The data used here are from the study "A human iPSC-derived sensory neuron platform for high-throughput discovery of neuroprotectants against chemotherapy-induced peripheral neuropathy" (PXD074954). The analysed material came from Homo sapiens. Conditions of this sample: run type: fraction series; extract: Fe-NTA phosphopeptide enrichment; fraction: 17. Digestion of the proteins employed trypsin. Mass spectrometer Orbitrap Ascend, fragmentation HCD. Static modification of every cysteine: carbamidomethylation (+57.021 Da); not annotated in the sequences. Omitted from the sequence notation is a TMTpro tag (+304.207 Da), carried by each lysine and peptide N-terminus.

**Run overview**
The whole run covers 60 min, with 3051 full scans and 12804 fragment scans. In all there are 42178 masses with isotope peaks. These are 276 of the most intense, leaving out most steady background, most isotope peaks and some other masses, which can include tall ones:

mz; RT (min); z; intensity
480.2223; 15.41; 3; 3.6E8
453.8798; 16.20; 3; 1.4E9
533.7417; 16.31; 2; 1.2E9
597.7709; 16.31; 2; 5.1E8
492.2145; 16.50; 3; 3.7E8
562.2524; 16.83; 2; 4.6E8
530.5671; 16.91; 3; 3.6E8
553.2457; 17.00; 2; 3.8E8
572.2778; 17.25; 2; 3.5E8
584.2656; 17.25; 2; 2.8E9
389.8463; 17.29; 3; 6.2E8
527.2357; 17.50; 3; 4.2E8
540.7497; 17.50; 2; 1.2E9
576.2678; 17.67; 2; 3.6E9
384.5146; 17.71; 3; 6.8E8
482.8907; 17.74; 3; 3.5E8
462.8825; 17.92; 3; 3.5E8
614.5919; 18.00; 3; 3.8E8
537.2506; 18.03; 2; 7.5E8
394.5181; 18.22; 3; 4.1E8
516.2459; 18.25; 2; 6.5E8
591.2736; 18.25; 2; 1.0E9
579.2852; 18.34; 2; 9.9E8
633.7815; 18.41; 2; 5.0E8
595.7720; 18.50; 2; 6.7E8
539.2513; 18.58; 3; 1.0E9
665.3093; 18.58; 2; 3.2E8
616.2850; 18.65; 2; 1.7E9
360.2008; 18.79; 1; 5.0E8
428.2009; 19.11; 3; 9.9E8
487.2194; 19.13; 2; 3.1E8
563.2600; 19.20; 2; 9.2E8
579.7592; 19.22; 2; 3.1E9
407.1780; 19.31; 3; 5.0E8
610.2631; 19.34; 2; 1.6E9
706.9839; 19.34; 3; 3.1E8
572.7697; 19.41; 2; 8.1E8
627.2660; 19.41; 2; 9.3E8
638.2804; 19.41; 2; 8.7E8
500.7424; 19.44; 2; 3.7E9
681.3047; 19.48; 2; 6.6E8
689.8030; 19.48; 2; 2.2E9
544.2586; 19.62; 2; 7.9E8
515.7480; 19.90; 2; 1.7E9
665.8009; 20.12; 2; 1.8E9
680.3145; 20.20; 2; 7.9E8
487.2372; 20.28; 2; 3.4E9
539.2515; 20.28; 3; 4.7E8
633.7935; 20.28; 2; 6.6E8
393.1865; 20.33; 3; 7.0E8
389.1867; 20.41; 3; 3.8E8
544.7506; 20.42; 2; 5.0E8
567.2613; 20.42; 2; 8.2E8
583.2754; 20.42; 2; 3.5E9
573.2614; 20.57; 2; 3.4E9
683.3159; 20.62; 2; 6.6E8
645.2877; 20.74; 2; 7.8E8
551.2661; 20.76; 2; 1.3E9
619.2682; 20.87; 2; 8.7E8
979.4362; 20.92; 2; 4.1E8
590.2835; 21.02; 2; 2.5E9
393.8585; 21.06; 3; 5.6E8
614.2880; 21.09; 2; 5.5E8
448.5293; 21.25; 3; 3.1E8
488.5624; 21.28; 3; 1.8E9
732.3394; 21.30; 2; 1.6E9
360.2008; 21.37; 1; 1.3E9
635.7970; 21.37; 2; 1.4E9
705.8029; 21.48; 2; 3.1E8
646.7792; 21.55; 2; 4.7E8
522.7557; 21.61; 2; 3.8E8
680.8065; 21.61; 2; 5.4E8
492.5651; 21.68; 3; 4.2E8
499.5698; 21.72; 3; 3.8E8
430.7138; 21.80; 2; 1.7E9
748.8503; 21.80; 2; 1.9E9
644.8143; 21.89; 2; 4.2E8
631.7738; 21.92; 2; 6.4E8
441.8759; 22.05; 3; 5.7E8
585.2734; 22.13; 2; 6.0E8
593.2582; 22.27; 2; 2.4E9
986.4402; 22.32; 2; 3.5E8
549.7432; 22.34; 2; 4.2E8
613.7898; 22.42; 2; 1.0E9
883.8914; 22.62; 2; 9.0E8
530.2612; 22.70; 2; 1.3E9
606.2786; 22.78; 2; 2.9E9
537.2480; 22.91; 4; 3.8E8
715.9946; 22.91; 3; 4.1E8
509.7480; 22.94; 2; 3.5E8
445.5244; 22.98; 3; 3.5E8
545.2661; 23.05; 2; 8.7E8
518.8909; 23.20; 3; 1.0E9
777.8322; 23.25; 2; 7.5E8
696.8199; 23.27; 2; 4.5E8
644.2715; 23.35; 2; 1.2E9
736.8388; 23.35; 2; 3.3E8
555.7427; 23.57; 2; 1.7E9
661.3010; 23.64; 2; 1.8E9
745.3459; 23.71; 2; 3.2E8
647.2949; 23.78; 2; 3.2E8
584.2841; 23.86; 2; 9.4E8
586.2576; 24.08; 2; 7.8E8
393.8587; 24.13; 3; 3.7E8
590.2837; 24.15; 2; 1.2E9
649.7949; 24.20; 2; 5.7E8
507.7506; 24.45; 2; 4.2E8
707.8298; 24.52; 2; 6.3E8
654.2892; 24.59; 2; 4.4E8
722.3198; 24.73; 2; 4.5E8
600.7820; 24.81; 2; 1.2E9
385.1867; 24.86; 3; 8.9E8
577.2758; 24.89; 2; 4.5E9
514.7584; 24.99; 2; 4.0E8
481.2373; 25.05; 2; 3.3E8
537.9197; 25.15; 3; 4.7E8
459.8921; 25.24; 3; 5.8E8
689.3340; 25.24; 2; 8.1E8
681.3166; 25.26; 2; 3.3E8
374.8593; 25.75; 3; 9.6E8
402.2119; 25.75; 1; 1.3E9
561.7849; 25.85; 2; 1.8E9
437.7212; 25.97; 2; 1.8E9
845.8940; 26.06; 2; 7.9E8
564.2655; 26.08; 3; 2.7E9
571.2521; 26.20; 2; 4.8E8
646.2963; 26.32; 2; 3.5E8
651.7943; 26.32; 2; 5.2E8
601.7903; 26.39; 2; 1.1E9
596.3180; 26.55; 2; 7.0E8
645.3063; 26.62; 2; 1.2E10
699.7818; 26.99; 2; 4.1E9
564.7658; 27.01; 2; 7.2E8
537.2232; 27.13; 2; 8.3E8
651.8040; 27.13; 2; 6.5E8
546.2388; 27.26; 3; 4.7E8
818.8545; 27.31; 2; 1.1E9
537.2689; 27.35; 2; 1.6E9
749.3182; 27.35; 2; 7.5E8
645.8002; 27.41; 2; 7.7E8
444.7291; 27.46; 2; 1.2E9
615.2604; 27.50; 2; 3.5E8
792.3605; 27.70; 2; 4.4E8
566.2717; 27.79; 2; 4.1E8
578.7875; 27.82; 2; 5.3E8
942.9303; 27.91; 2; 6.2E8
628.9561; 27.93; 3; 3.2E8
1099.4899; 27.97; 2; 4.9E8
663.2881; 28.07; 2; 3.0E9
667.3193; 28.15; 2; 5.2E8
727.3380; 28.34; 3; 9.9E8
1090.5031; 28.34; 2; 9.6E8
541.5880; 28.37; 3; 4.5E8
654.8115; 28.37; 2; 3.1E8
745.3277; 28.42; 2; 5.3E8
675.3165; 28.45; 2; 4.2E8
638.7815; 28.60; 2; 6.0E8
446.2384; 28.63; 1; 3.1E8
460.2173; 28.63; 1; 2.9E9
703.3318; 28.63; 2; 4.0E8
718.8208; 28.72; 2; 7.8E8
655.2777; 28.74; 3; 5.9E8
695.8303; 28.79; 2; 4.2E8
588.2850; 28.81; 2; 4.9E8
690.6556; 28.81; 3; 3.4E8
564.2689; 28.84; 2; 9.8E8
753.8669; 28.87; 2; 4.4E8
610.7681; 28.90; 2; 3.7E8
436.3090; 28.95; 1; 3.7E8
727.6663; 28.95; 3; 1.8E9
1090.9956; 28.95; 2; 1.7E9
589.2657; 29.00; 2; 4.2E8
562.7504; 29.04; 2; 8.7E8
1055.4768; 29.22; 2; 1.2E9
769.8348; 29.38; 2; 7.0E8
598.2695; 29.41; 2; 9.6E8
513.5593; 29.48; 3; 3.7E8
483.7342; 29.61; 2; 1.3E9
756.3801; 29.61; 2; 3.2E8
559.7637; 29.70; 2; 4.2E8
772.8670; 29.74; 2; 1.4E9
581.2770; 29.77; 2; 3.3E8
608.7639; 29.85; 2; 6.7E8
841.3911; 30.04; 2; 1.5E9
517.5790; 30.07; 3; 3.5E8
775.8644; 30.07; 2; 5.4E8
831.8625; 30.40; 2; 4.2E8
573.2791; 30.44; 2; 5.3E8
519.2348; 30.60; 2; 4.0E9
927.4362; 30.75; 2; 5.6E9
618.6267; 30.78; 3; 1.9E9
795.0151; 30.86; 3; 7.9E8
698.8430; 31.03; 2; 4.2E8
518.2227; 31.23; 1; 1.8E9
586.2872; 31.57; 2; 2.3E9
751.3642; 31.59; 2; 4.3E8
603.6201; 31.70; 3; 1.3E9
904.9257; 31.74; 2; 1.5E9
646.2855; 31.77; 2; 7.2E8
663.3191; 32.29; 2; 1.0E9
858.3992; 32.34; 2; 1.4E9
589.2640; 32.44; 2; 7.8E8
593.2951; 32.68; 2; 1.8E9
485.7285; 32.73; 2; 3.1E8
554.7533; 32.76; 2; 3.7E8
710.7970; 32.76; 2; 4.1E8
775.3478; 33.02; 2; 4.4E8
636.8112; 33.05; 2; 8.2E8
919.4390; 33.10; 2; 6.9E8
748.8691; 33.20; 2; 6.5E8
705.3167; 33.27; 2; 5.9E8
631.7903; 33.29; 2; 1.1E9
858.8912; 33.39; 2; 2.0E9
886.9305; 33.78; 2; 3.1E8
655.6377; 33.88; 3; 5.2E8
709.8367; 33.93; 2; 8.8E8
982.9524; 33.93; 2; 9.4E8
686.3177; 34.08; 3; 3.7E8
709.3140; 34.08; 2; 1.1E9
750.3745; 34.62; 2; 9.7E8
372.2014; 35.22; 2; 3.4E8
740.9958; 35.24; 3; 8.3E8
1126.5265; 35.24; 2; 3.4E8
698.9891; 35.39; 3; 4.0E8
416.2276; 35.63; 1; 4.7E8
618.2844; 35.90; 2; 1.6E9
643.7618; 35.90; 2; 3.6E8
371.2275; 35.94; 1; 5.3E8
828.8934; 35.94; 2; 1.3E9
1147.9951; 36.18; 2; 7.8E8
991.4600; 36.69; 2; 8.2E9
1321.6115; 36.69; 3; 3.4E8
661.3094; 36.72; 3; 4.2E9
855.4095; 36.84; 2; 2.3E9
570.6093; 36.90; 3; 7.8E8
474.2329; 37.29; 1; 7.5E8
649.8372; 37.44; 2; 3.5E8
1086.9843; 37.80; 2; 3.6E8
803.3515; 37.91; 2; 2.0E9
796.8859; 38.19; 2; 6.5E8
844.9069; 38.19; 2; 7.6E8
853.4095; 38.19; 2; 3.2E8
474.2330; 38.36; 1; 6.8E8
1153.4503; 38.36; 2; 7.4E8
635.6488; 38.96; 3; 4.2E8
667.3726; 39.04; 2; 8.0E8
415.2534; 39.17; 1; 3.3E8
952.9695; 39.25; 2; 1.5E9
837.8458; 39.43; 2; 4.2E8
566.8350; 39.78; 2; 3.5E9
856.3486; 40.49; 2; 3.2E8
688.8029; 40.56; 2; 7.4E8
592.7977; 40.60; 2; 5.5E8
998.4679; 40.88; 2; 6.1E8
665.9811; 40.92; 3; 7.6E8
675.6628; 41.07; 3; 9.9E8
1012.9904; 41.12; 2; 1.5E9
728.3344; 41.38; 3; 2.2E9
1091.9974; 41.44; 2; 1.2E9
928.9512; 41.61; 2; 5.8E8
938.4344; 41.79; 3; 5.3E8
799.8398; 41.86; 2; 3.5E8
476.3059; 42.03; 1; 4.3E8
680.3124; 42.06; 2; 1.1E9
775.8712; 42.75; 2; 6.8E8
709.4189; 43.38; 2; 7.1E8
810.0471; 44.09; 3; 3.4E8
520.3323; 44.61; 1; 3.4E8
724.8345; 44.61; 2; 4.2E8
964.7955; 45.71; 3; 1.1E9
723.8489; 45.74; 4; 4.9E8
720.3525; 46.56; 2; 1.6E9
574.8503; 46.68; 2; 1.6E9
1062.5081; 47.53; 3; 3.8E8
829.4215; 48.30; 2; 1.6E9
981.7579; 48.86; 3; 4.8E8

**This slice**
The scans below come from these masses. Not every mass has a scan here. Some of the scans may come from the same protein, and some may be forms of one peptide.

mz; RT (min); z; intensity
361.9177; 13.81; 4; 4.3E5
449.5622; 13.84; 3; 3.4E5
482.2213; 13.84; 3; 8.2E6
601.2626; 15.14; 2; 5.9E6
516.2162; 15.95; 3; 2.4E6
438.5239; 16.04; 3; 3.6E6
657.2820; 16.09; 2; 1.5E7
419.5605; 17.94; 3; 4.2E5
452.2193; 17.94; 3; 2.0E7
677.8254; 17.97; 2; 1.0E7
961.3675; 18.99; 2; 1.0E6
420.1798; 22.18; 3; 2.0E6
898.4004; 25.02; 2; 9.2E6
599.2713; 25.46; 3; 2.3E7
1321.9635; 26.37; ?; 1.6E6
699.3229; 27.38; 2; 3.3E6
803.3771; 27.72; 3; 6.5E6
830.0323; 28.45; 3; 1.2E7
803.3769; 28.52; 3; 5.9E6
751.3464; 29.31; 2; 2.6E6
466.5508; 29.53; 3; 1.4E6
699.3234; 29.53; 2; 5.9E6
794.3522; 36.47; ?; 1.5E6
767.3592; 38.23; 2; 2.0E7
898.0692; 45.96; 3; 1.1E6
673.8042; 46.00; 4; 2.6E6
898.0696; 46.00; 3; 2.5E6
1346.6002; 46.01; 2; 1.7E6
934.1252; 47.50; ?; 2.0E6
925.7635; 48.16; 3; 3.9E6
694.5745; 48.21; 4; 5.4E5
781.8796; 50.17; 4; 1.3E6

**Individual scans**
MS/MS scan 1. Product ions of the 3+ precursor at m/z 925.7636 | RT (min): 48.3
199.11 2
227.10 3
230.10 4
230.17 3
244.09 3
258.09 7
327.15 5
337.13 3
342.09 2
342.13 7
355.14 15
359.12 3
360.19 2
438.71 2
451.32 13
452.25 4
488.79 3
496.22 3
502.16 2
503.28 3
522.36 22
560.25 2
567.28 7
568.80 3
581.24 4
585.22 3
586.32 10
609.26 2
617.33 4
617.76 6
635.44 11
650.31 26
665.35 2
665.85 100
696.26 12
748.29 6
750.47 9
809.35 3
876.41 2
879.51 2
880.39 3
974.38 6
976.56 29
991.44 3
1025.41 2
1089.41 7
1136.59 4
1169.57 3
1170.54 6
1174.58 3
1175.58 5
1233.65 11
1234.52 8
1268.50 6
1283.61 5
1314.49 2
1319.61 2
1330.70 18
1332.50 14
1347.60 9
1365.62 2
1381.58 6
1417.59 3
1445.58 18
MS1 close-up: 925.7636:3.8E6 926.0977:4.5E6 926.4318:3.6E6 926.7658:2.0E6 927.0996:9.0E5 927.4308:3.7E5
Ions assigned: 451.32 -> y1+ +K, 522.36 -> y2+ +A, 635.44 -> y3+ +I, 750.47 -> y4+ +D, 879.51 -> y5+ +E, 976.56 -> y6+ +P, 488.79 -> y6++, 1136.59 -> y7+ +C, 568.80 -> y7++, 1233.65 -> y8+ +P, 617.33 -> y8++, 1330.70 -> y9+ +P, 665.85 -> y9++, 452.25 -> b1+ +M(+15.99), 567.28 -> b2+ +D, 748.29 -> b3+ +T(+79.97), 974.38 -> b5+ +PE, 1089.41 -> b6+ +D, 1332.50 -> b8+ +QD, 1445.58 -> b9+ +L, 503.28 -> b2-CH4SO+, 650.31 -> b3-H3PO4+, 876.41 -> b5-H3PO4+, 991.44 -> b6-H3PO4+, 1025.41 -> b6-CH4SO+, 1234.52 -> b8-H3PO4+, 1268.50 -> b8-CH4SO+, 1314.49 -> b8-H2O+, 1347.60 -> b9-H3PO4+, 1381.58 -> b9-CH4SO+, 1417.59 -> a9+, 199.11 -> int. PE-CO, 227.10 -> int. PE, 230.10 -> int. PC-CO, 244.09 -> int. DQ, 258.09 -> int. PC, 342.13 -> int. PED, 355.14 -> int. PPC, 359.12 -> int. DQD, 502.16 -> int. CPED, 581.24 -> int. PPCPE, 585.22 -> int. PEDQD, 696.26 -> int. PPCPED
First choice: M(+15.99)DT(+79.97)PEDQDLPPCPEDIAK
Confidence in the match: 99%
Alternatives: none

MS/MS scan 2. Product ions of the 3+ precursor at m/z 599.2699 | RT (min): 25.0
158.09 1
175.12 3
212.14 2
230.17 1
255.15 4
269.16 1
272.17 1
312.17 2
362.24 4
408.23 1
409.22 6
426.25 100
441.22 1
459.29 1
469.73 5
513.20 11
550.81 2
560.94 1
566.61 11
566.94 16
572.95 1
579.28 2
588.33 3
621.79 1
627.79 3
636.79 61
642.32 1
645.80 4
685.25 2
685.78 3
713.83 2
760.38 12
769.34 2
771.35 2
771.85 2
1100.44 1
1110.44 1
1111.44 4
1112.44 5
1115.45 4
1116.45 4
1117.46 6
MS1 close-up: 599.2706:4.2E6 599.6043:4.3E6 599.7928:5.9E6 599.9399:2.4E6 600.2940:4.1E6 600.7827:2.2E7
Ions assigned: 175.12 -> y1+ +R, 272.17 -> y2+ +P, 426.25 -> y4+ +PG, 362.24 -> b1+ +G, 459.29 -> b2+ +P, 588.33 -> b3+ +E, 760.38 -> b5+ +GD, 685.78 -> b10++, 158.09 -> y1-NH3+, 255.15 -> y2-NH3+, 312.17 -> y3-NH3+, 408.23 -> y4-H2O+, 409.22 -> y4-NH3+, 469.73 -> y9-H3PO4++, 579.28 -> b9-H3PO4++, 636.79 -> b10-H3PO4++, 713.83 -> b12-H3PO4++, 566.61 -> precursor-H3PO4+++, 566.94 -> precursor-H3PO4+++ 13C
First choice: GPEGDGS(+79.97)RDDPGPR
Confidence in the match: 99%
Alternatives: none

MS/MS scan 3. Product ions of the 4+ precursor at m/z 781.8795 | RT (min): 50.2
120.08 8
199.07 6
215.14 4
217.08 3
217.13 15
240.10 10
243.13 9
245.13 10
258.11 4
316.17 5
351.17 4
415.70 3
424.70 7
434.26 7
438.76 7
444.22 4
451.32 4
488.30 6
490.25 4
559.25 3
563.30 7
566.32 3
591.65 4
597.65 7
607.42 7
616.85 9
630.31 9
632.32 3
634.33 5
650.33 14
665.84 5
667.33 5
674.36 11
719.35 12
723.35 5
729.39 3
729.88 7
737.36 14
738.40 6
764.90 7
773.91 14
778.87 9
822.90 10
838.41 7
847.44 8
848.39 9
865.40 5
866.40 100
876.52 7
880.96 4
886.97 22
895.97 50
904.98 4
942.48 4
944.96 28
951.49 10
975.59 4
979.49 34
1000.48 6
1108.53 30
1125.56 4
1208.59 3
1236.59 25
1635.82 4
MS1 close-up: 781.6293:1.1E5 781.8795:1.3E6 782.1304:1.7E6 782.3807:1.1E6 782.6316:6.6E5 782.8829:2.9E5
Ions assigned: 451.32 -> y1+ +K, 607.42 -> y2+ +R, 876.52 -> y5+ +GPD, 438.76 -> y5++, 975.59 -> y6+ +V, 488.30 -> y6++, 665.84 -> y9++ +TS(+79.97)S, 444.22 -> y9+++, 723.35 -> y10++ +D, 822.90 -> y12++ +AQ, 944.96 -> y14++ +PF, 630.31 -> y14+++, 434.26 -> b1+ +E, 563.30 -> b2+ +E, 650.33 -> b3+ +S, 737.36 -> b4+ +S, 866.40 -> b5+ +E, 979.49 -> b6+ +L, 1108.53 -> b7+ +E, 1236.59 -> b8+ +Q, 566.32 -> y8-H3PO4++, 616.85 -> y9-H3PO4++, 674.36 -> y10-H3PO4++, 738.40 -> y11-H3PO4++, 778.87 -> y11-NH3++, 773.91 -> y12-H3PO4++, 847.44 -> y13-H3PO4++, 895.97 -> y14-H3PO4++, 1000.48 -> y15-NH3++, 632.32 -> b3-H2O+, 719.35 -> b4-H2O+, 848.39 -> b5-H2O+, 838.41 -> a5+, 951.49 -> a6+, 1208.59 -> a8+, 199.07 -> int. ES-H2O, 215.14 -> int. EL-CO, 217.08 -> int. ES, 217.13 -> int. PF-CO, 240.10 -> int. EQ-H2O, 243.13 -> int. EL, 245.13 -> int. PF, 258.11 -> int. EQ, 316.17 -> int. PFA, 559.25 -> int. PFAQD, 120.08 -> imm F
First choice: EESSELEQPFAQDTS(+79.97)SVGPDRK
Confidence in the match: 50%
Alternatives: EESSELEQPFAQDTSS(+79.97)VGPDRK (confidence 45%)
Positional isomers that this scan does not fully resolve.

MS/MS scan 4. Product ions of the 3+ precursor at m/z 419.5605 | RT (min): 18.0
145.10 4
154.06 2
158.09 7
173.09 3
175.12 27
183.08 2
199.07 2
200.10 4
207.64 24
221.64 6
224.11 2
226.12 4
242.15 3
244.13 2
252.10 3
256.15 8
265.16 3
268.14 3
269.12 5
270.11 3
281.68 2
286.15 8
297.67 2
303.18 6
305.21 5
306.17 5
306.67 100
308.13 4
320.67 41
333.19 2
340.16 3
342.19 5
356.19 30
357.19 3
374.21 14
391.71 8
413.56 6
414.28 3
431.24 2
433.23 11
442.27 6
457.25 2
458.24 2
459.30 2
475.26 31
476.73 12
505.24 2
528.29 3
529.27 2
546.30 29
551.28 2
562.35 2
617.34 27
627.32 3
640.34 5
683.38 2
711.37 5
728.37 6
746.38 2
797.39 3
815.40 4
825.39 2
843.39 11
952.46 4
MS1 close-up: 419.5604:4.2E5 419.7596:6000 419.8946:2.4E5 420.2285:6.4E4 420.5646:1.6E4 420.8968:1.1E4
Ions assigned: 175.12 -> y1+ +R, 303.18 -> y2+ +Q, 374.21 -> y3+ +A, 475.26 -> y4+ +T, 546.30 -> y5+ +A, 617.34 -> y6+ +A, 746.38 -> y7+ +E, 815.40 -> y8+ +S(-18.01), 442.27 -> b1+ +H, 221.64 -> b1++, 256.15 -> b2++ +S(-18.01), 640.34 -> b3+ +E, 320.67 -> b3++, 711.37 -> b4+ +A, 356.19 -> b4++, 391.71 -> b5++ +A, 158.09 -> y1-NH3+, 286.15 -> y2-NH3+, 357.19 -> y3-NH3+, 457.25 -> y4-H2O+, 458.24 -> y4-NH3+, 528.29 -> y5-H2O+, 529.27 -> y5-NH3+, 728.37 -> y7-H2O+, 797.39 -> y8-H2O+, 433.23 -> b6-H2O++, 414.28 -> a1+, 683.38 -> a4+, 413.56 -> precursor-H2O+++, 145.10 -> int. AT-CO, 173.09 -> int. AT, 199.07 -> int. S(-18.01)E, 200.10 -> int. AQ, 226.12 -> int. AAT-H2O, 244.13 -> int. AAT, 252.10 -> int. S(-18.01)EA-H2O, 270.11 -> int. S(-18.01)EA, 305.21 -> whole tag
First choice: HS(-18.01)EAATAQR
Confidence in the match: 90%
Alternatives: none

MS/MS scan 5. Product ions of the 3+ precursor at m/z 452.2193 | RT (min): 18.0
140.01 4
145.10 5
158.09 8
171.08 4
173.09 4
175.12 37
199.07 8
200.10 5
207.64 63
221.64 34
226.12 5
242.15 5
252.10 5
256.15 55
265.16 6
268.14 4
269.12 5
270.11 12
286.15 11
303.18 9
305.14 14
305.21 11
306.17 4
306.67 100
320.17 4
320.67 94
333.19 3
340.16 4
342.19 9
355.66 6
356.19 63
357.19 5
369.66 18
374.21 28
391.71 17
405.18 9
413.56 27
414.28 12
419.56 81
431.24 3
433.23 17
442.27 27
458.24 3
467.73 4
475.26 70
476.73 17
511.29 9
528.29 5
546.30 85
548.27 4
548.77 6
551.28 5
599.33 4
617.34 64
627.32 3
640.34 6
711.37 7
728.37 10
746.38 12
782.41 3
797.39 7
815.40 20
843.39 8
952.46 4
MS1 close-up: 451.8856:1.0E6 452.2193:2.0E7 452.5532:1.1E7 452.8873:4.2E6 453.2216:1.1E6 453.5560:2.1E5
Relative to scan 4, the neutral mass is about 97.98 Da heavier. Recurring here: that scan's b1++, y1+, y2+, y3+, y4+, y5+, y6+ and y7+. Moved by the same mass, divided by the ion's charge: scan 4's b2++ to 305.14, b3++ to 369.66, b4++ to 405.18.
Ions assigned: 175.12 -> y1+ +R, 303.18 -> y2+ +Q, 374.21 -> y3+ +A, 475.26 -> y4+ +T, 546.30 -> y5+ +A, 617.34 -> y6+ +A, 746.38 -> y7+ +E, 442.27 -> b1+ +H, 221.64 -> b1++, 305.14 -> b2++ +S(+79.97), 369.66 -> b3++ +E, 405.18 -> b4++ +A, 158.09 -> y1-NH3+, 286.15 -> y2-NH3+, 357.19 -> y3-NH3+, 458.24 -> y4-NH3+, 528.29 -> y5-H2O+, 599.33 -> y6-H2O+, 728.37 -> y7-H2O+, 815.40 -> y8-H3PO4+, 511.29 -> b2-H3PO4+, 256.15 -> b2-H3PO4++, 640.34 -> b3-H3PO4+, 320.67 -> b3-H3PO4++, 711.37 -> b4-H3PO4+, 356.19 -> b4-H3PO4++, 782.41 -> b5-H3PO4+, 391.71 -> b5-H3PO4++, 414.28 -> a1+, 419.56 -> precursor-H3PO4+++, 145.10 -> int. AT-CO, 173.09 -> int. AT, 200.10 -> int. AQ, 305.21 -> whole tag
First choice: HS(+79.97)EAATAQR
Confidence in the match: 99%
Alternatives: none

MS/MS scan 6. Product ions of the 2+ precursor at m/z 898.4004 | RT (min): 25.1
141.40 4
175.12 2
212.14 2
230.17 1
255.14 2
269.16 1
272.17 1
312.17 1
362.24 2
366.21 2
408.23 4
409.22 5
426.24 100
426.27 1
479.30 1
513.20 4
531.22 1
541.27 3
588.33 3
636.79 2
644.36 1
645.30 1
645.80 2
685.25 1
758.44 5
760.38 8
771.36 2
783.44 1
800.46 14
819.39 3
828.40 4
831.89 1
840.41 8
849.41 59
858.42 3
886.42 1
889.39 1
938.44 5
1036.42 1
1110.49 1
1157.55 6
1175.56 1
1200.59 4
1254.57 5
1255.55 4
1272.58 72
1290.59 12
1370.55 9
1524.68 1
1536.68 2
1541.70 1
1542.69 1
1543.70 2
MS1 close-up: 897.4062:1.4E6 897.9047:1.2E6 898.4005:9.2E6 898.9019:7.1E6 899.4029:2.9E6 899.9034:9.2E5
Same neutral mass as scan 2, in a different charge state and at about the same time. Shared peaks include scan 2's b1+, b3+, b5+, y1+, y2+ and y4+.
Ions assigned: 175.12 -> y1+ +R, 272.17 -> y2+ +P, 426.24 -> y4+ +PG, 541.27 -> y5+ +D, 1036.42 -> y9+, 362.24 -> b1+ +G, 588.33 -> b3+ +PE, 760.38 -> b5+ +GD, 1370.55 -> b10+, 255.14 -> y2-NH3+, 312.17 -> y3-NH3+, 408.23 -> y4-H2O+, 409.22 -> y4-NH3+, 938.44 -> y9-H3PO4+, 1110.49 -> y11-H3PO4+, 886.42 -> b7-H3PO4+, 1157.55 -> b9-H3PO4+, 1272.58 -> b10-H3PO4+, 636.79 -> b10-H3PO4++, 849.41 -> precursor-H3PO4++, 889.39 -> precursor-H2O++
First choice: GPEGDGS(+79.97)RDDPGPR
Confidence in the match: 99%
Alternatives: none

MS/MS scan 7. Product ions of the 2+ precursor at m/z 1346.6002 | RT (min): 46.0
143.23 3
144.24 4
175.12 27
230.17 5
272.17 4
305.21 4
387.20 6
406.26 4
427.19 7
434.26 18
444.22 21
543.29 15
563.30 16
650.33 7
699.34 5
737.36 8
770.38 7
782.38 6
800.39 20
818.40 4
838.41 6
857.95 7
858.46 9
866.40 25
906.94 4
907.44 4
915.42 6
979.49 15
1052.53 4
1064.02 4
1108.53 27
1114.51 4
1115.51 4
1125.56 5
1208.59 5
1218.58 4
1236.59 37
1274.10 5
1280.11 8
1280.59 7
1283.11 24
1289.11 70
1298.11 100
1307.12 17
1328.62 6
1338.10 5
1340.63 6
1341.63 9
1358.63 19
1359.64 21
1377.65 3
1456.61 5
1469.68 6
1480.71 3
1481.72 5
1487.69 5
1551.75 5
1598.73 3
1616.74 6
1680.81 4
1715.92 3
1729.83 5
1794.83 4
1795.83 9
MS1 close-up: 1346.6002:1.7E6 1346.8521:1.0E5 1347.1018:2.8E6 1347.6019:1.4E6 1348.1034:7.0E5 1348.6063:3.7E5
Ions assigned: 175.12 -> y1+ +R, 387.20 -> y3+ +PD, 444.22 -> y4+ +G, 543.29 -> y5+ +V, 1456.61 -> y13+, 434.26 -> b1+ +E, 563.30 -> b2+ +E, 650.33 -> b3+ +S, 737.36 -> b4+ +S, 866.40 -> b5+ +E, 979.49 -> b6+ +L, 1108.53 -> b7+ +E, 1236.59 -> b8+ +Q, 1480.71 -> b10+ +PF, 1551.75 -> b11+ +A, 1794.83 -> b13+ +QD, 427.19 -> y4-NH3+, 699.34 -> y7-H3PO4+, 800.39 -> y8-H3PO4+, 915.42 -> y9-H3PO4+, 1114.51 -> y11-H3PO4+, 1358.63 -> y13-H3PO4+, 1218.58 -> b8-H2O+, 406.26 -> a1+, 838.41 -> a5+, 1208.59 -> a8+, 305.21 -> whole tag, 1115.51 -> y11-H3PO4+ 13C, 1359.64 -> y13-H3PO4+ 13C, 1481.72 -> b10+ 13C, 1795.83 -> b13+ 13C
First choice: EESSELEQPFAQDTSS(+79.97)VGPDR
Confidence in the match: 55%
Alternatives: EESSELEQPFAQDTS(+79.97)SVGPDR (confidence 40%)
Positional isomers that this scan does not fully resolve.

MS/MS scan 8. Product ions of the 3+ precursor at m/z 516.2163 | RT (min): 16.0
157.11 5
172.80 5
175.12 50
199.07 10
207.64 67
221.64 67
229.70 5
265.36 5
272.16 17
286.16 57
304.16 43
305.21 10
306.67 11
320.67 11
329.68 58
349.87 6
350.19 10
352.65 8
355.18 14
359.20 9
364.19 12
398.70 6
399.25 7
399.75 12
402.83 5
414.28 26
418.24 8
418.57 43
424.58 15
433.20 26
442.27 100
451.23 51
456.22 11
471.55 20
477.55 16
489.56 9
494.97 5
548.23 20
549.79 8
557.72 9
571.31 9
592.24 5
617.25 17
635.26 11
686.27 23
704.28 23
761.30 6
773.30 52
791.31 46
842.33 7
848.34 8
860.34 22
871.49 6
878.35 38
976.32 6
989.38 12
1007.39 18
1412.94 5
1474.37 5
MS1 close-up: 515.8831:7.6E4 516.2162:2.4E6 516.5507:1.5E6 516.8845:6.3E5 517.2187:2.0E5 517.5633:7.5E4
Ions assigned: 175.12 -> y1+ +R, 304.16 -> y2+ +E, 433.20 -> y3+ +E, 548.23 -> y4+ +D, 635.26 -> y5+ +S, 976.32 -> y8+ +SSS(+79.97), 442.27 -> b1+ +H, 221.64 -> b1++, 571.31 -> b2+ +E, 286.16 -> b2++, 329.68 -> b3++ +S, 557.72 -> b7++, 157.11 -> y1-H2O+, 617.25 -> y5-H2O+, 704.28 -> y6-H3PO4+, 352.65 -> y6-H3PO4++, 791.31 -> y7-H3PO4+, 878.35 -> y8-H3PO4+, 1007.39 -> y9-H3PO4+, 320.67 -> b3-H2O++, 364.19 -> b4-H2O++, 414.28 -> a1+, 305.21 -> whole tag
First choice: HESSS(+79.97)SDEER
Confidence in the match: 45%
Alternatives: HESSSS(+79.97)DEER (confidence 35%); HESS(+79.97)SSDEER (confidence 15%)
Positional isomers that this scan does not fully resolve.

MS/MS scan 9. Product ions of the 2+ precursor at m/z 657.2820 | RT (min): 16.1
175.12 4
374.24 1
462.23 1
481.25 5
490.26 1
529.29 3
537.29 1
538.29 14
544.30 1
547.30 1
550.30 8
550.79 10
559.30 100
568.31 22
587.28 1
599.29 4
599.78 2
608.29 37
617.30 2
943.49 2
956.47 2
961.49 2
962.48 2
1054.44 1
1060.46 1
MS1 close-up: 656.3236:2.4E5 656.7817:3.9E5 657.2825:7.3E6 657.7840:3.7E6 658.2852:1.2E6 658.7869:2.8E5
Ions assigned: 175.12 -> y1+ +R, 462.23 -> y4+ +GTE, 608.29 -> precursor-H3PO4++
First choice: S(+79.97)GS(+79.97)RGTER
Confidence in the match: 85%
Alternatives: other (confidence 15%)

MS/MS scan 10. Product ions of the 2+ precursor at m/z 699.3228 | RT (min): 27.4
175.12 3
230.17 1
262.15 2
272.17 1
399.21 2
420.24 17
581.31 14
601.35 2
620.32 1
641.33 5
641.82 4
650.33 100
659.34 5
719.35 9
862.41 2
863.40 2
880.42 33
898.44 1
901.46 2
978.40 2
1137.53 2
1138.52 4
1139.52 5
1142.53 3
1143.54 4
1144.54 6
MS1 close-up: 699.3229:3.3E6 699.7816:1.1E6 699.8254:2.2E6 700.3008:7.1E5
Ions assigned: 175.12 -> y1+ +R, 262.15 -> y2+ +S, 399.21 -> y3+ +H, 978.40 -> y8+, 420.24 -> b1+ +D, 719.35 -> b4+ +PSD, 581.31 -> y5-H3PO4+, 880.42 -> y8-H3PO4+, 901.46 -> b6-H3PO4+, 650.33 -> precursor-H3PO4++
First choice: DPSDLS(+79.97)HSR
Confidence in the match: 99%
Alternatives: none

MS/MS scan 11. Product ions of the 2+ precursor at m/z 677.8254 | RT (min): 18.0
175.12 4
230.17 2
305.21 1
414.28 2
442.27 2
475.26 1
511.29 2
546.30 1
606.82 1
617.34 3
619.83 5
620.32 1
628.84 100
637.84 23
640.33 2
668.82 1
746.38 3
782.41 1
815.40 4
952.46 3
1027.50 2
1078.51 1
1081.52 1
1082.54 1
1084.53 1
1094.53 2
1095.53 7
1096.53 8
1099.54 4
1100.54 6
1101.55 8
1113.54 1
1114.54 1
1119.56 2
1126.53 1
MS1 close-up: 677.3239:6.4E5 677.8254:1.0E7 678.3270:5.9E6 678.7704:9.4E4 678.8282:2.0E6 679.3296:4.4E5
The same neutral mass as scan 5, in a different charge state and at about the same time. The peaks in common include scan 5's b1+, y1+, y4+, y5+, y6+ and y7+.
Ions assigned: 175.12 -> y1+ +R, 475.26 -> y4+ +TAQ, 546.30 -> y5+ +A, 617.34 -> y6+ +A, 746.38 -> y7+ +E, 442.27 -> b1+ +H, 815.40 -> y8-H3PO4+, 511.29 -> b2-H3PO4+, 640.33 -> b3-H3PO4+, 782.41 -> b5-H3PO4+, 414.28 -> a1+, 628.84 -> precursor-H3PO4++, 668.82 -> precursor-H2O++, 305.21 -> whole tag
First choice: HS(+79.97)EAATAQR
Confidence in the match: 99%
Alternatives: none

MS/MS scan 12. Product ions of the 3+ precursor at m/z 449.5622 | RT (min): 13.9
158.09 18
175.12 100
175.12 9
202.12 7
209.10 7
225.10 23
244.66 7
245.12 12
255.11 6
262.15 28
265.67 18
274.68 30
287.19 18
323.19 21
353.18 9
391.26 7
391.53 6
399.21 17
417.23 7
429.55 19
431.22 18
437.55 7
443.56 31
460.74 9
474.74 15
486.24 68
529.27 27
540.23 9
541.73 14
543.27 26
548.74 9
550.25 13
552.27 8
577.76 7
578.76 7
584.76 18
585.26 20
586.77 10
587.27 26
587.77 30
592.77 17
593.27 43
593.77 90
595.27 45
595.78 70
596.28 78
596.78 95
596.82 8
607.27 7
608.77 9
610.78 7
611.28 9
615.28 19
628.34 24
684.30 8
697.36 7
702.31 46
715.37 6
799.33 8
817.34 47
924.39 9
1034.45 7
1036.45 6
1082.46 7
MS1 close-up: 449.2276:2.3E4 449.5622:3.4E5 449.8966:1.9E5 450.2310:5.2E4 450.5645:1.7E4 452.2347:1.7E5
Ions assigned: 175.12 -> y1+ +R, 262.15 -> y2+ +S, 399.21 -> y3+ +H, 486.24 -> y4+ +S, 615.28 -> y5+ +E, 702.31 -> y6+ +S, 817.34 -> y7+ +D, 265.67 -> b2++ +S(-18.01)R, 323.19 -> b3++ +D, 431.22 -> b5++ +SE, 474.74 -> b6++ +S, 543.27 -> b7++ +H, 158.09 -> y1-NH3+, 245.12 -> y2-NH3+, 684.30 -> y6-H2O+, 799.33 -> y7-H2O+, 628.34 -> b3-NH3+, 715.37 -> b4-NH3+, 443.56 -> precursor-H2O+++
First choice: S(-18.01)RDSESHSR
Confidence in the match: 85%
Alternatives: other (confidence 15%)

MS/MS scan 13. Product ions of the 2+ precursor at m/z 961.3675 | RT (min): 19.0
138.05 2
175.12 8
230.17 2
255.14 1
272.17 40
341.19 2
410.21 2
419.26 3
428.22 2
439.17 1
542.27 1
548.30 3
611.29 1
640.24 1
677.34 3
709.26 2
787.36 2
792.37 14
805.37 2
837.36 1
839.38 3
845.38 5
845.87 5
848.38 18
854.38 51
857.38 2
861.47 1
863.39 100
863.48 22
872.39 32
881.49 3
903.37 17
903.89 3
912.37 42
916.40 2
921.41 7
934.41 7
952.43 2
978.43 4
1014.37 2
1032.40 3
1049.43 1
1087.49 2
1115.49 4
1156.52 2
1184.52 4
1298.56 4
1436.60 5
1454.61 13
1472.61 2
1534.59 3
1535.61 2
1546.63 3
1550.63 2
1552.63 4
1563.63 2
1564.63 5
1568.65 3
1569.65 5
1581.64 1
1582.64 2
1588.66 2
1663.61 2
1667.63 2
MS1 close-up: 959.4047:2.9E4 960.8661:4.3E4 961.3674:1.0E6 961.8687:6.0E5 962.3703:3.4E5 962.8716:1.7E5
Ions assigned: 175.12 -> y1+ +R, 272.17 -> y2+ +P, 439.17 -> y3+ +S(+79.97), 640.24 -> y5+ +NS, 419.26 -> b1+ +N, 548.30 -> b2+ +E, 677.34 -> b3+ +E, 792.37 -> b4+ +D, 921.41 -> b5+ +E, 978.43 -> b6+ +G, 1115.49 -> b7+ +H, 255.14 -> y2-NH3+, 341.19 -> y3-H3PO4+, 428.22 -> y4-H3PO4+, 542.27 -> y5-H3PO4+, 709.26 -> y6-H3PO4+, 1032.40 -> y9-H3PO4+, 1184.52 -> b8-H3PO4+, 1298.56 -> b9-H3PO4+, 1087.49 -> a7+, 912.37 -> precursor-H3PO4++
First choice: NEEDEGHS(+79.97)NSS(+79.97)PR
Confidence in the match: 99%
Alternatives: none

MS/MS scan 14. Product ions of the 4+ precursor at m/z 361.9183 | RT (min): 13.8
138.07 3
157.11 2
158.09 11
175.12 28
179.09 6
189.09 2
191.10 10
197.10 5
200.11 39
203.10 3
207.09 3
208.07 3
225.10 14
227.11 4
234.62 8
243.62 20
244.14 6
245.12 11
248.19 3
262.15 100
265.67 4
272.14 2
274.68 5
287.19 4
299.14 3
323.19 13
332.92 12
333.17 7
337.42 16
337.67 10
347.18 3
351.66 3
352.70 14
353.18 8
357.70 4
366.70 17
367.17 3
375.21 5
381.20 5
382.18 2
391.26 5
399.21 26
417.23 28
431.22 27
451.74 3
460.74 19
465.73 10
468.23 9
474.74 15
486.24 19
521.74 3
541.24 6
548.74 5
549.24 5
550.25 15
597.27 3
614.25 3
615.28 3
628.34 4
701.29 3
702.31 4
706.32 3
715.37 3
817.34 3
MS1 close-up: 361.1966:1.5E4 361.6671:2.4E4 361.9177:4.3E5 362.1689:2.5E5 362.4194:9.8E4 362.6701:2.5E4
Relative to scan 12, the neutral mass is about 97.98 Da heavier. Shared peaks include scan 12's y1+, y2+, y3+, y4+, y5+, y6+ and y7+.
Ions assigned: 175.12 -> y1+ +R, 262.15 -> y2+ +S, 399.21 -> y3+ +H, 200.11 -> y3++, 486.24 -> y4+ +S, 243.62 -> y4++, 615.28 -> y5+ +E, 702.31 -> y6+ +S, 351.66 -> y6++, 817.34 -> y7+ +D, 157.11 -> y1-H2O+, 158.09 -> y1-NH3+, 244.14 -> y2-H2O+, 245.12 -> y2-NH3+, 381.20 -> y3-H2O+, 382.18 -> y3-NH3+, 191.10 -> y3-H2O++, 468.23 -> y4-H2O+, 234.62 -> y4-H2O++, 597.27 -> y5-H2O+, 299.14 -> y5-H2O++, 265.67 -> b2-H3PO4++, 323.19 -> b3-H3PO4++, 366.70 -> b4-H3PO4++, 431.22 -> b5-H3PO4++, 474.74 -> b6-H3PO4++, 337.42 -> precursor-H3PO4++++, 197.10 -> int. SH-CO, 207.09 -> int. SH-H2O, 225.10 -> int. SH, 272.14 -> int. RD, 337.67 -> precursor-H3PO4++++ 13C
First choice: S(+79.97)RDSESHSR
Confidence in the match: 99%
Alternatives: none

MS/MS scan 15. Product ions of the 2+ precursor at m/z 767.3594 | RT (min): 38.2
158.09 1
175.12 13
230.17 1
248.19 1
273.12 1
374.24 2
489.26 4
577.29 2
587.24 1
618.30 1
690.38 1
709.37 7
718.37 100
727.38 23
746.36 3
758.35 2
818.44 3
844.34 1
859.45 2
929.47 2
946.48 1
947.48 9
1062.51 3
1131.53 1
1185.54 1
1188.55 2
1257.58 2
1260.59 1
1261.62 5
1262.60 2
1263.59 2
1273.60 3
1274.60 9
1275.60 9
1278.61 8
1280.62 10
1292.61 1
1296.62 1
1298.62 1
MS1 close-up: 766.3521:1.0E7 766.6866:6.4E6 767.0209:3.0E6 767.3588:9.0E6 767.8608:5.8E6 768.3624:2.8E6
Ions assigned: 175.12 -> y1+ +R, 577.29 -> y5+, 690.38 -> y6+ +L, 818.44 -> y7+ +Q, 947.48 -> y8+ +E, 1062.51 -> y9+ +D, 587.24 -> b2+ +S(+79.97)D, 844.34 -> b4+ +EQ, 158.09 -> y1-NH3+, 273.12 -> y2-NH3+, 929.47 -> y8-H2O+, 489.26 -> b2-H3PO4+, 618.30 -> b3-H3PO4+, 746.36 -> b4-H3PO4+, 859.45 -> b5-H3PO4+, 946.48 -> b6-H3PO4+, 1261.62 -> b9-H3PO4+, 718.37 -> precursor-H3PO4++, 758.35 -> precursor-H2O++
First choice: S(+79.97)DEQLSSLDR
Confidence in the match: 99%
Alternatives: none

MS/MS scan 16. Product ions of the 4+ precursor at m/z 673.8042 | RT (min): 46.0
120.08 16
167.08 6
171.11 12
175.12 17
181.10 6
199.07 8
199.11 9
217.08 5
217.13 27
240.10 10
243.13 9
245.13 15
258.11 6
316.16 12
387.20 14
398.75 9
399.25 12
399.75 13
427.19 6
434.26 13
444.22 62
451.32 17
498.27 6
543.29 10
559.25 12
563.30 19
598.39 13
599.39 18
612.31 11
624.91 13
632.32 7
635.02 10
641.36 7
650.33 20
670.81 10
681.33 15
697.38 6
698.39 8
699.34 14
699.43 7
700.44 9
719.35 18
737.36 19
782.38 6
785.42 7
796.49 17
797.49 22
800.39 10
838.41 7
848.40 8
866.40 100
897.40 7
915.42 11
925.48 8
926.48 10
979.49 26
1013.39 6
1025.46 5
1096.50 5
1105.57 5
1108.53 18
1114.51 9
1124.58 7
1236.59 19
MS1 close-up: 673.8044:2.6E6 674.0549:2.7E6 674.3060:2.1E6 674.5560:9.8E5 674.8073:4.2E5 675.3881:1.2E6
Ions assigned: 175.12 -> y1+ +R, 387.20 -> y3+ +PD, 444.22 -> y4+ +G, 543.29 -> y5+ +V, 1013.39 -> y9+, 434.26 -> b1+ +E, 563.30 -> b2+ +E, 650.33 -> b3+ +S, 737.36 -> b4+ +S, 866.40 -> b5+ +E, 979.49 -> b6+ +L, 1108.53 -> b7+ +E, 1236.59 -> b8+ +Q, 427.19 -> y4-NH3+, 612.31 -> y6-H3PO4+, 699.34 -> y7-H3PO4+, 800.39 -> y8-H3PO4+, 915.42 -> y9-H3PO4+, 1114.51 -> y11-H3PO4+, 632.32 -> b3-H2O+, 719.35 -> b4-H2O+, 848.40 -> b5-H2O+, 838.41 -> a5+, 199.07 -> int. ES-H2O, 217.08 -> int. ES, 217.13 -> int. PF-CO, 240.10 -> int. EQ-H2O, 243.13 -> int. EL, 245.13 -> int. PF, 258.11 -> int. EQ, 316.16 -> int. PFA, 559.25 -> int. PFAQD, 120.08 -> imm F
First choice: EESSELEQPFAQDTSS(+79.97)VGPDR
Confidence in the match: 85%
Alternatives: EESSELEQPFAQDTS(+79.97)SVGPDR (confidence 10%)
Positional isomers that this scan does not fully resolve.

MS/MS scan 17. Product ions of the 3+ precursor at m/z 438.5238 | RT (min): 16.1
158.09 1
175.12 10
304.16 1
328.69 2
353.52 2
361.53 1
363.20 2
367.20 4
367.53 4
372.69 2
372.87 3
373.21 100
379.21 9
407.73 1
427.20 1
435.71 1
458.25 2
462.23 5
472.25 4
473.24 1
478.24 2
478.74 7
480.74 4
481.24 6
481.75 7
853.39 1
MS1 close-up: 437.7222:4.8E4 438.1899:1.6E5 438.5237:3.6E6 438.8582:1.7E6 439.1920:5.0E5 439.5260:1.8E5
Ions assigned: 175.12 -> y1+ +R, 304.16 -> y2+ +E, 462.23 -> y4+ +GT, 158.09 -> y1-NH3+, 372.69 -> y7-H3PO4++
First choice: S(+79.97)GS(+79.97)RGTER
Confidence in the match: 85%
Alternatives: other (confidence 15%)

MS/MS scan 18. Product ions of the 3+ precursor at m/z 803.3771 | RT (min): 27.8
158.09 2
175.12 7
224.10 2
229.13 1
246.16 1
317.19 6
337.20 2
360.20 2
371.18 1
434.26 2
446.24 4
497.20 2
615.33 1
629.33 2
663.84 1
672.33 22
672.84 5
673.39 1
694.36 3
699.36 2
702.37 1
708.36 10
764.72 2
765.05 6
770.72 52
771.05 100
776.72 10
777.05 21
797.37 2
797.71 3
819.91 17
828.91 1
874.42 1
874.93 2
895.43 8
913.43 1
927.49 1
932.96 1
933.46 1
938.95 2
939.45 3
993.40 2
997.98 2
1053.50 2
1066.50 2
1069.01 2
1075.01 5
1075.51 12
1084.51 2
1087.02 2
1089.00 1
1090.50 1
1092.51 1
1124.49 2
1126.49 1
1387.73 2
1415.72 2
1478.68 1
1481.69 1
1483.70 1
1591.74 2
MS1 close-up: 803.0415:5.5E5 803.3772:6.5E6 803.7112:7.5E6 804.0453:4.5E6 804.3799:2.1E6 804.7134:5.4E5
Ions assigned: 175.12 -> y1+ +R, 246.16 -> y2+ +A, 317.19 -> y3+ +A, 446.24 -> y4+ +E, 672.33 -> y6+ +PE, 993.40 -> y9+ +PGS(+79.97), 497.20 -> y9++, 434.26 -> b1+ +E, 360.20 -> b3++ +ER, 629.33 -> b11++, 672.84 -> b12++ +S, 1415.72 -> b13+ +A, 708.36 -> b13++, 158.09 -> y1-NH3+, 229.13 -> y2-NH3+, 371.18 -> y7-H3PO4++, 895.43 -> y9-H3PO4+, 1053.50 -> y11-H3PO4+, 1591.74 -> y19-H3PO4+, 874.42 -> y20-H3PO4++, 938.95 -> y21-H3PO4++, 702.37 -> b3-NH3+, 927.49 -> b6-NH3+, 663.84 -> b12-H2O++, 699.36 -> b13-H2O++, 819.91 -> b16-H3PO4++, 932.96 -> b18-H3PO4++, 1387.73 -> a13+, 770.72 -> precursor-H3PO4+++, 797.37 -> precursor-H2O+++, 797.71 -> precursor-NH3+++, 771.05 -> precursor-H3PO4+++ 13C, 874.93 -> y20-H3PO4++ 13C, 933.46 -> b18-H3PO4++ 13C, 939.45 -> y21-H3PO4++ 13C
First choice: EERPGAAGGGASAPGS(+79.97)PEEAAR
Confidence in the match: 99%
Alternatives: none

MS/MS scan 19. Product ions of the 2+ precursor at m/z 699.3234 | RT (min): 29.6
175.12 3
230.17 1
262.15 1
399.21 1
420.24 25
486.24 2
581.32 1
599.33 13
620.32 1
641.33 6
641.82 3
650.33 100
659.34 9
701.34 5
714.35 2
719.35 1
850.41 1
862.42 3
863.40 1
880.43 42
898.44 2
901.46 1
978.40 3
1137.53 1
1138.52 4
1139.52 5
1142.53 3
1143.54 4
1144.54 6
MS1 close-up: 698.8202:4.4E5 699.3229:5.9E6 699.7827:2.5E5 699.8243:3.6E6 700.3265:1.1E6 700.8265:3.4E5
The same precursor as scan 10, but 2 min later. A modification may sit on another residue here, which would move the fragments between the two sites. Recurring here: scan 10's b1+, y1+, y2+, y3+ and y8+.
Ions assigned: 175.12 -> y1+ +R, 262.15 -> y2+ +S, 399.21 -> y3+ +H, 486.24 -> y4+ +S, 599.33 -> y5+ +L, 714.35 -> y6+ +D, 978.40 -> y8+ +PS(+79.97), 420.24 -> b1+ +D, 581.32 -> y5-H2O+, 880.43 -> y8-H3PO4+, 701.34 -> b4-H3PO4+, 901.46 -> b6-H3PO4+, 650.33 -> precursor-H3PO4++
First choice: DPS(+79.97)DLSHSR
Confidence in the match: 99%
Alternatives: none

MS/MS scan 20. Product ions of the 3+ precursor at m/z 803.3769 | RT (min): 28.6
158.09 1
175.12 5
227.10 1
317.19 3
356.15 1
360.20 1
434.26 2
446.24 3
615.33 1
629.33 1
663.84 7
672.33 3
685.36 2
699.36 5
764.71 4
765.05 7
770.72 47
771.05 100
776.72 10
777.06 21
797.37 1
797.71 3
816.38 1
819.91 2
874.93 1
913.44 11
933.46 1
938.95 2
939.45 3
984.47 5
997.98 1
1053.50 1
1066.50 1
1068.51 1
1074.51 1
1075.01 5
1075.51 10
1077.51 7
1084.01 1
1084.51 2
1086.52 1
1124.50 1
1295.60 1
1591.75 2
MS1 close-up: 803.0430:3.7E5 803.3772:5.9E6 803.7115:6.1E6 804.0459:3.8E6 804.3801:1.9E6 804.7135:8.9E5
The same precursor as scan 18. A modification may sit on another residue here, which would move the fragments between the two sites. Shared peaks include that scan's b1+, b3++, b11++, y1+, y3+, y4+ and y6+.
Ions assigned: 175.12 -> y1+ +R, 317.19 -> y3+ +AA, 446.24 -> y4+ +E, 672.33 -> y6+ +PE, 816.38 -> y8+ +GS, 913.44 -> y9+ +P, 984.47 -> y10+ +A, 434.26 -> b1+ +E, 360.20 -> b3++ +ER, 629.33 -> b11++, 158.09 -> y1-NH3+, 1053.50 -> y11-H3PO4+, 1295.60 -> y15-H3PO4+, 1591.75 -> y19-H3PO4+, 938.95 -> y21-H3PO4++, 663.84 -> b12-H3PO4++, 699.36 -> b13-H3PO4++, 819.91 -> b16-H3PO4++, 1068.51 -> b21-H3PO4++, 770.72 -> precursor-H3PO4+++, 797.37 -> precursor-H2O+++, 797.71 -> precursor-NH3+++, 356.15 -> int. PEE, 771.05 -> precursor-H3PO4+++ 13C, 939.45 -> y21-H3PO4++ 13C
First choice: EERPGAAGGGAS(+79.97)APGSPEEAAR
Confidence in the match: 99%
Alternatives: none

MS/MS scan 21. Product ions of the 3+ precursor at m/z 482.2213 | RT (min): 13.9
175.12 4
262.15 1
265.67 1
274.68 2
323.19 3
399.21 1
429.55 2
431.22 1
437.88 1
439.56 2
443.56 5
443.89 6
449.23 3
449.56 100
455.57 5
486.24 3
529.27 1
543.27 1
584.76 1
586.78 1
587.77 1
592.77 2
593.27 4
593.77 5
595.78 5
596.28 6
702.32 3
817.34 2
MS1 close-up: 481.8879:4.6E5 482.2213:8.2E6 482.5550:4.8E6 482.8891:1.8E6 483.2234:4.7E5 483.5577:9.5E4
The same neutral mass as scan 14, at another charge and at about the same time. Recurring here: scan 14's y1+, y2+, y3+, y4+, y6+ and y7+.
Ions assigned: 175.12 -> y1+ +R, 262.15 -> y2+ +S, 399.21 -> y3+ +H, 486.24 -> y4+ +S, 702.32 -> y6+ +SE, 817.34 -> y7+ +D, 265.67 -> b2-H3PO4++, 323.19 -> b3-H3PO4++, 431.22 -> b5-H3PO4++, 543.27 -> b7-H3PO4++, 586.78 -> b8-H3PO4++, 449.56 -> precursor-H3PO4+++
First choice: S(+79.97)RDSESHSR
Confidence in the match: 99%
Alternatives: none

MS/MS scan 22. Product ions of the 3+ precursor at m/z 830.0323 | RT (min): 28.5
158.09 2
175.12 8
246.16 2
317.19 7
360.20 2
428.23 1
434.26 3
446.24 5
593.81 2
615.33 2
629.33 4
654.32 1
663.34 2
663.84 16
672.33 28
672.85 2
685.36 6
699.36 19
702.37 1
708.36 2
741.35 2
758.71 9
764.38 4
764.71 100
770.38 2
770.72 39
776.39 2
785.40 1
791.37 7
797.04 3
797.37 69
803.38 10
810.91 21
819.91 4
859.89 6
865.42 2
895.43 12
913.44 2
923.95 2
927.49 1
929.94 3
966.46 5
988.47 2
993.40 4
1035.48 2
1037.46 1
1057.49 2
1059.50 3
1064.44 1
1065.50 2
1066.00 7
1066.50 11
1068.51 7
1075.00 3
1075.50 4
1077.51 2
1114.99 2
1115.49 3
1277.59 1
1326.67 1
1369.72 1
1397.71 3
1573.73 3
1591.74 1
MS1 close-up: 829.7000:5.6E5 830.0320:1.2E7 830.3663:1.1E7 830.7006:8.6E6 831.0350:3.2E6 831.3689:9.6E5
Against scan 18, this peptide measures about 79.97 Da heavier. Recurring here: scan 18's b3++, b11++, y1+, y2+, y3+, y4+, y6+ and y9+.
Ions assigned: 175.12 -> y1+ +R, 246.16 -> y2+ +A, 317.19 -> y3+ +A, 446.24 -> y4+ +E, 672.33 -> y6+ +PE, 993.40 -> y9+ +PGS(+79.97), 1064.44 -> y10+ +A, 434.26 -> b1+ +E, 360.20 -> b3++ +ER, 593.81 -> b10++, 629.33 -> b11++ +A, 158.09 -> y1-NH3+, 428.23 -> y4-H2O+, 654.32 -> y6-H2O+, 741.35 -> y7-H3PO4+, 895.43 -> y9-H3PO4+, 966.46 -> y10-H3PO4+, 702.37 -> b3-NH3+, 927.49 -> b6-NH3+, 1326.67 -> b12-H3PO4+, 663.84 -> b12-H3PO4++, 1397.71 -> b13-H3PO4+, 699.36 -> b13-H3PO4++, 776.39 -> b15-H3PO4++, 859.89 -> b16-H3PO4++, 1037.46 -> b19-H3PO4++, 797.37 -> precursor-H3PO4+++
First choice: EERPGAAGGGAS(+79.97)APGS(+79.97)PEEAAR
Confidence in the match: 99%
Alternatives: none

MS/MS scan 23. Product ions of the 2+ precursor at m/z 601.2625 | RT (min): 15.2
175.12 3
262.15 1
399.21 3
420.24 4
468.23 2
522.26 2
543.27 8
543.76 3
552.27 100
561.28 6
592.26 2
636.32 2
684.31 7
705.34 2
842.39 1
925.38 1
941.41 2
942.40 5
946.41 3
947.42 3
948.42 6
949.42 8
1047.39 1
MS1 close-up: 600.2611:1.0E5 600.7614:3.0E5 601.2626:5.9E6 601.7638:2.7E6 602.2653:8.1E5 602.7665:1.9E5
Relative to scan 21, the neutral mass is about 243.13 Da lighter. Recurring here: scan 21's y1+, y2+ and y3+.
Ions assigned: 175.12 -> y1+ +R, 262.15 -> y2+ +S, 399.21 -> y3+ +H, 420.24 -> b1+ +D, 636.32 -> b3+ +SE, 468.23 -> y4-H3PO4+, 684.31 -> y6-H3PO4+, 705.34 -> b4-H3PO4+, 842.39 -> b5-H3PO4+, 552.27 -> precursor-H3PO4++, 592.26 -> precursor-H2O++
First choice: DSES(+79.97)HSR
Confidence in the match: 98%
Alternatives: none

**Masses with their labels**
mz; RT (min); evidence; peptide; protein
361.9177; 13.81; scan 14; S(+79.97)RDSESHSR; SAFB
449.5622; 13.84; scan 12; S(-18.01)RDSESHSR; SAFB
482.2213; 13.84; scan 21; S(+79.97)RDSESHSR; SAFB
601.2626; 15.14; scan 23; DSES(+79.97)HSR; SAFB
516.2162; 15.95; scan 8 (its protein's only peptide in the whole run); HESSS(+79.97)SDEER (site uncertain); LPIN1 (rests on one peptide)
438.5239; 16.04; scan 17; S(+79.97)GS(+79.97)RGTER; SAFB
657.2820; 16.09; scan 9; S(+79.97)GS(+79.97)RGTER; SAFB
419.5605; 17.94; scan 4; HS(-18.01)EAATAQR; HNRNPD
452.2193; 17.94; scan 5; HS(+79.97)EAATAQR; HNRNPD
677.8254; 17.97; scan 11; HS(+79.97)EAATAQR; HNRNPD
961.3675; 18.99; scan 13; NEEDEGHS(+79.97)NSS(+79.97)PR; HNRNPD
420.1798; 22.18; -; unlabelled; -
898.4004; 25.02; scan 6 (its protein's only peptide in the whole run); GPEGDGS(+79.97)RDDPGPR; USP19 (rests on one peptide)
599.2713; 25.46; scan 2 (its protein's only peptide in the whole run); GPEGDGS(+79.97)RDDPGPR; USP19 (rests on one peptide)
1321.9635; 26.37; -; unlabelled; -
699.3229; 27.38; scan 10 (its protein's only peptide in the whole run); DPSDLS(+79.97)HSR; EEPD1 (rests on one peptide)
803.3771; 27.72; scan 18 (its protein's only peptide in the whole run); EERPGAAGGGASAPGS(+79.97)PEEAAR; PCDH8 (rests on one peptide)
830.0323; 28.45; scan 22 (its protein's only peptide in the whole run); EERPGAAGGGAS(+79.97)APGS(+79.97)PEEAAR; PCDH8 (rests on one peptide)
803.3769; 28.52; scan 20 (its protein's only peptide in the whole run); EERPGAAGGGAS(+79.97)APGSPEEAAR; PCDH8 (rests on one peptide)
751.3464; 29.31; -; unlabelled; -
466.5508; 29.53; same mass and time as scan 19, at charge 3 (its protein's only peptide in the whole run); DPS(+79.97)DLSHSR; EEPD1 (rests on one peptide)
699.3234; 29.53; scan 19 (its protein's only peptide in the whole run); DPS(+79.97)DLSHSR; EEPD1 (rests on one peptide)
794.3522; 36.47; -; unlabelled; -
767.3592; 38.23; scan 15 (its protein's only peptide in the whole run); S(+79.97)DEQLSSLDR; RAPGEF1 (or a close relative) (rests on one peptide)
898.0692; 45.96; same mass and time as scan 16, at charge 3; EESSELEQPFAQDTSS(+79.97)VGPDR (site uncertain); SAFB (or a close relative)
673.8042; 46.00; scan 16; EESSELEQPFAQDTSS(+79.97)VGPDR (site uncertain); SAFB (or a close relative)
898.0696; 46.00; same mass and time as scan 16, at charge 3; EESSELEQPFAQDTSS(+79.97)VGPDR (site uncertain); SAFB (or a close relative)
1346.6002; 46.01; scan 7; EESSELEQPFAQDTSS(+79.97)VGPDR (site uncertain); SAFB (or a close relative)
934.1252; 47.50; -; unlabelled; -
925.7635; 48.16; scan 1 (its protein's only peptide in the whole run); M(+15.99)DT(+79.97)PEDQDLPPCPEDIAK; CIZ1 (rests on one peptide)
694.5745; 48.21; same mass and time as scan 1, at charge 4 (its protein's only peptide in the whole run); M(+15.99)DT(+79.97)PEDQDLPPCPEDIAK; CIZ1 (rests on one peptide)
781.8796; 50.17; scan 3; EESSELEQPFAQDTS(+79.97)SVGPDRK (site uncertain); SAFB (or a close relative)

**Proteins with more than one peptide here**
- Scans 3, 7, 9, 12, 14, 16, 17, 21 and 23: 5 peptides of Scaffold attachment factor B1 (SAFB, Q15424). These scans cover residues 232-253, 555-562 and 614-622 of its 915 residues. 2 of the peptides could also come from a close relative.
- Scans 4, 5, 11 and 13: 2 peptides of Heterogeneous nuclear ribonucleoprotein D0 (HNRNPD, Q14103). These scans cover residues 73-94 of its 355 residues.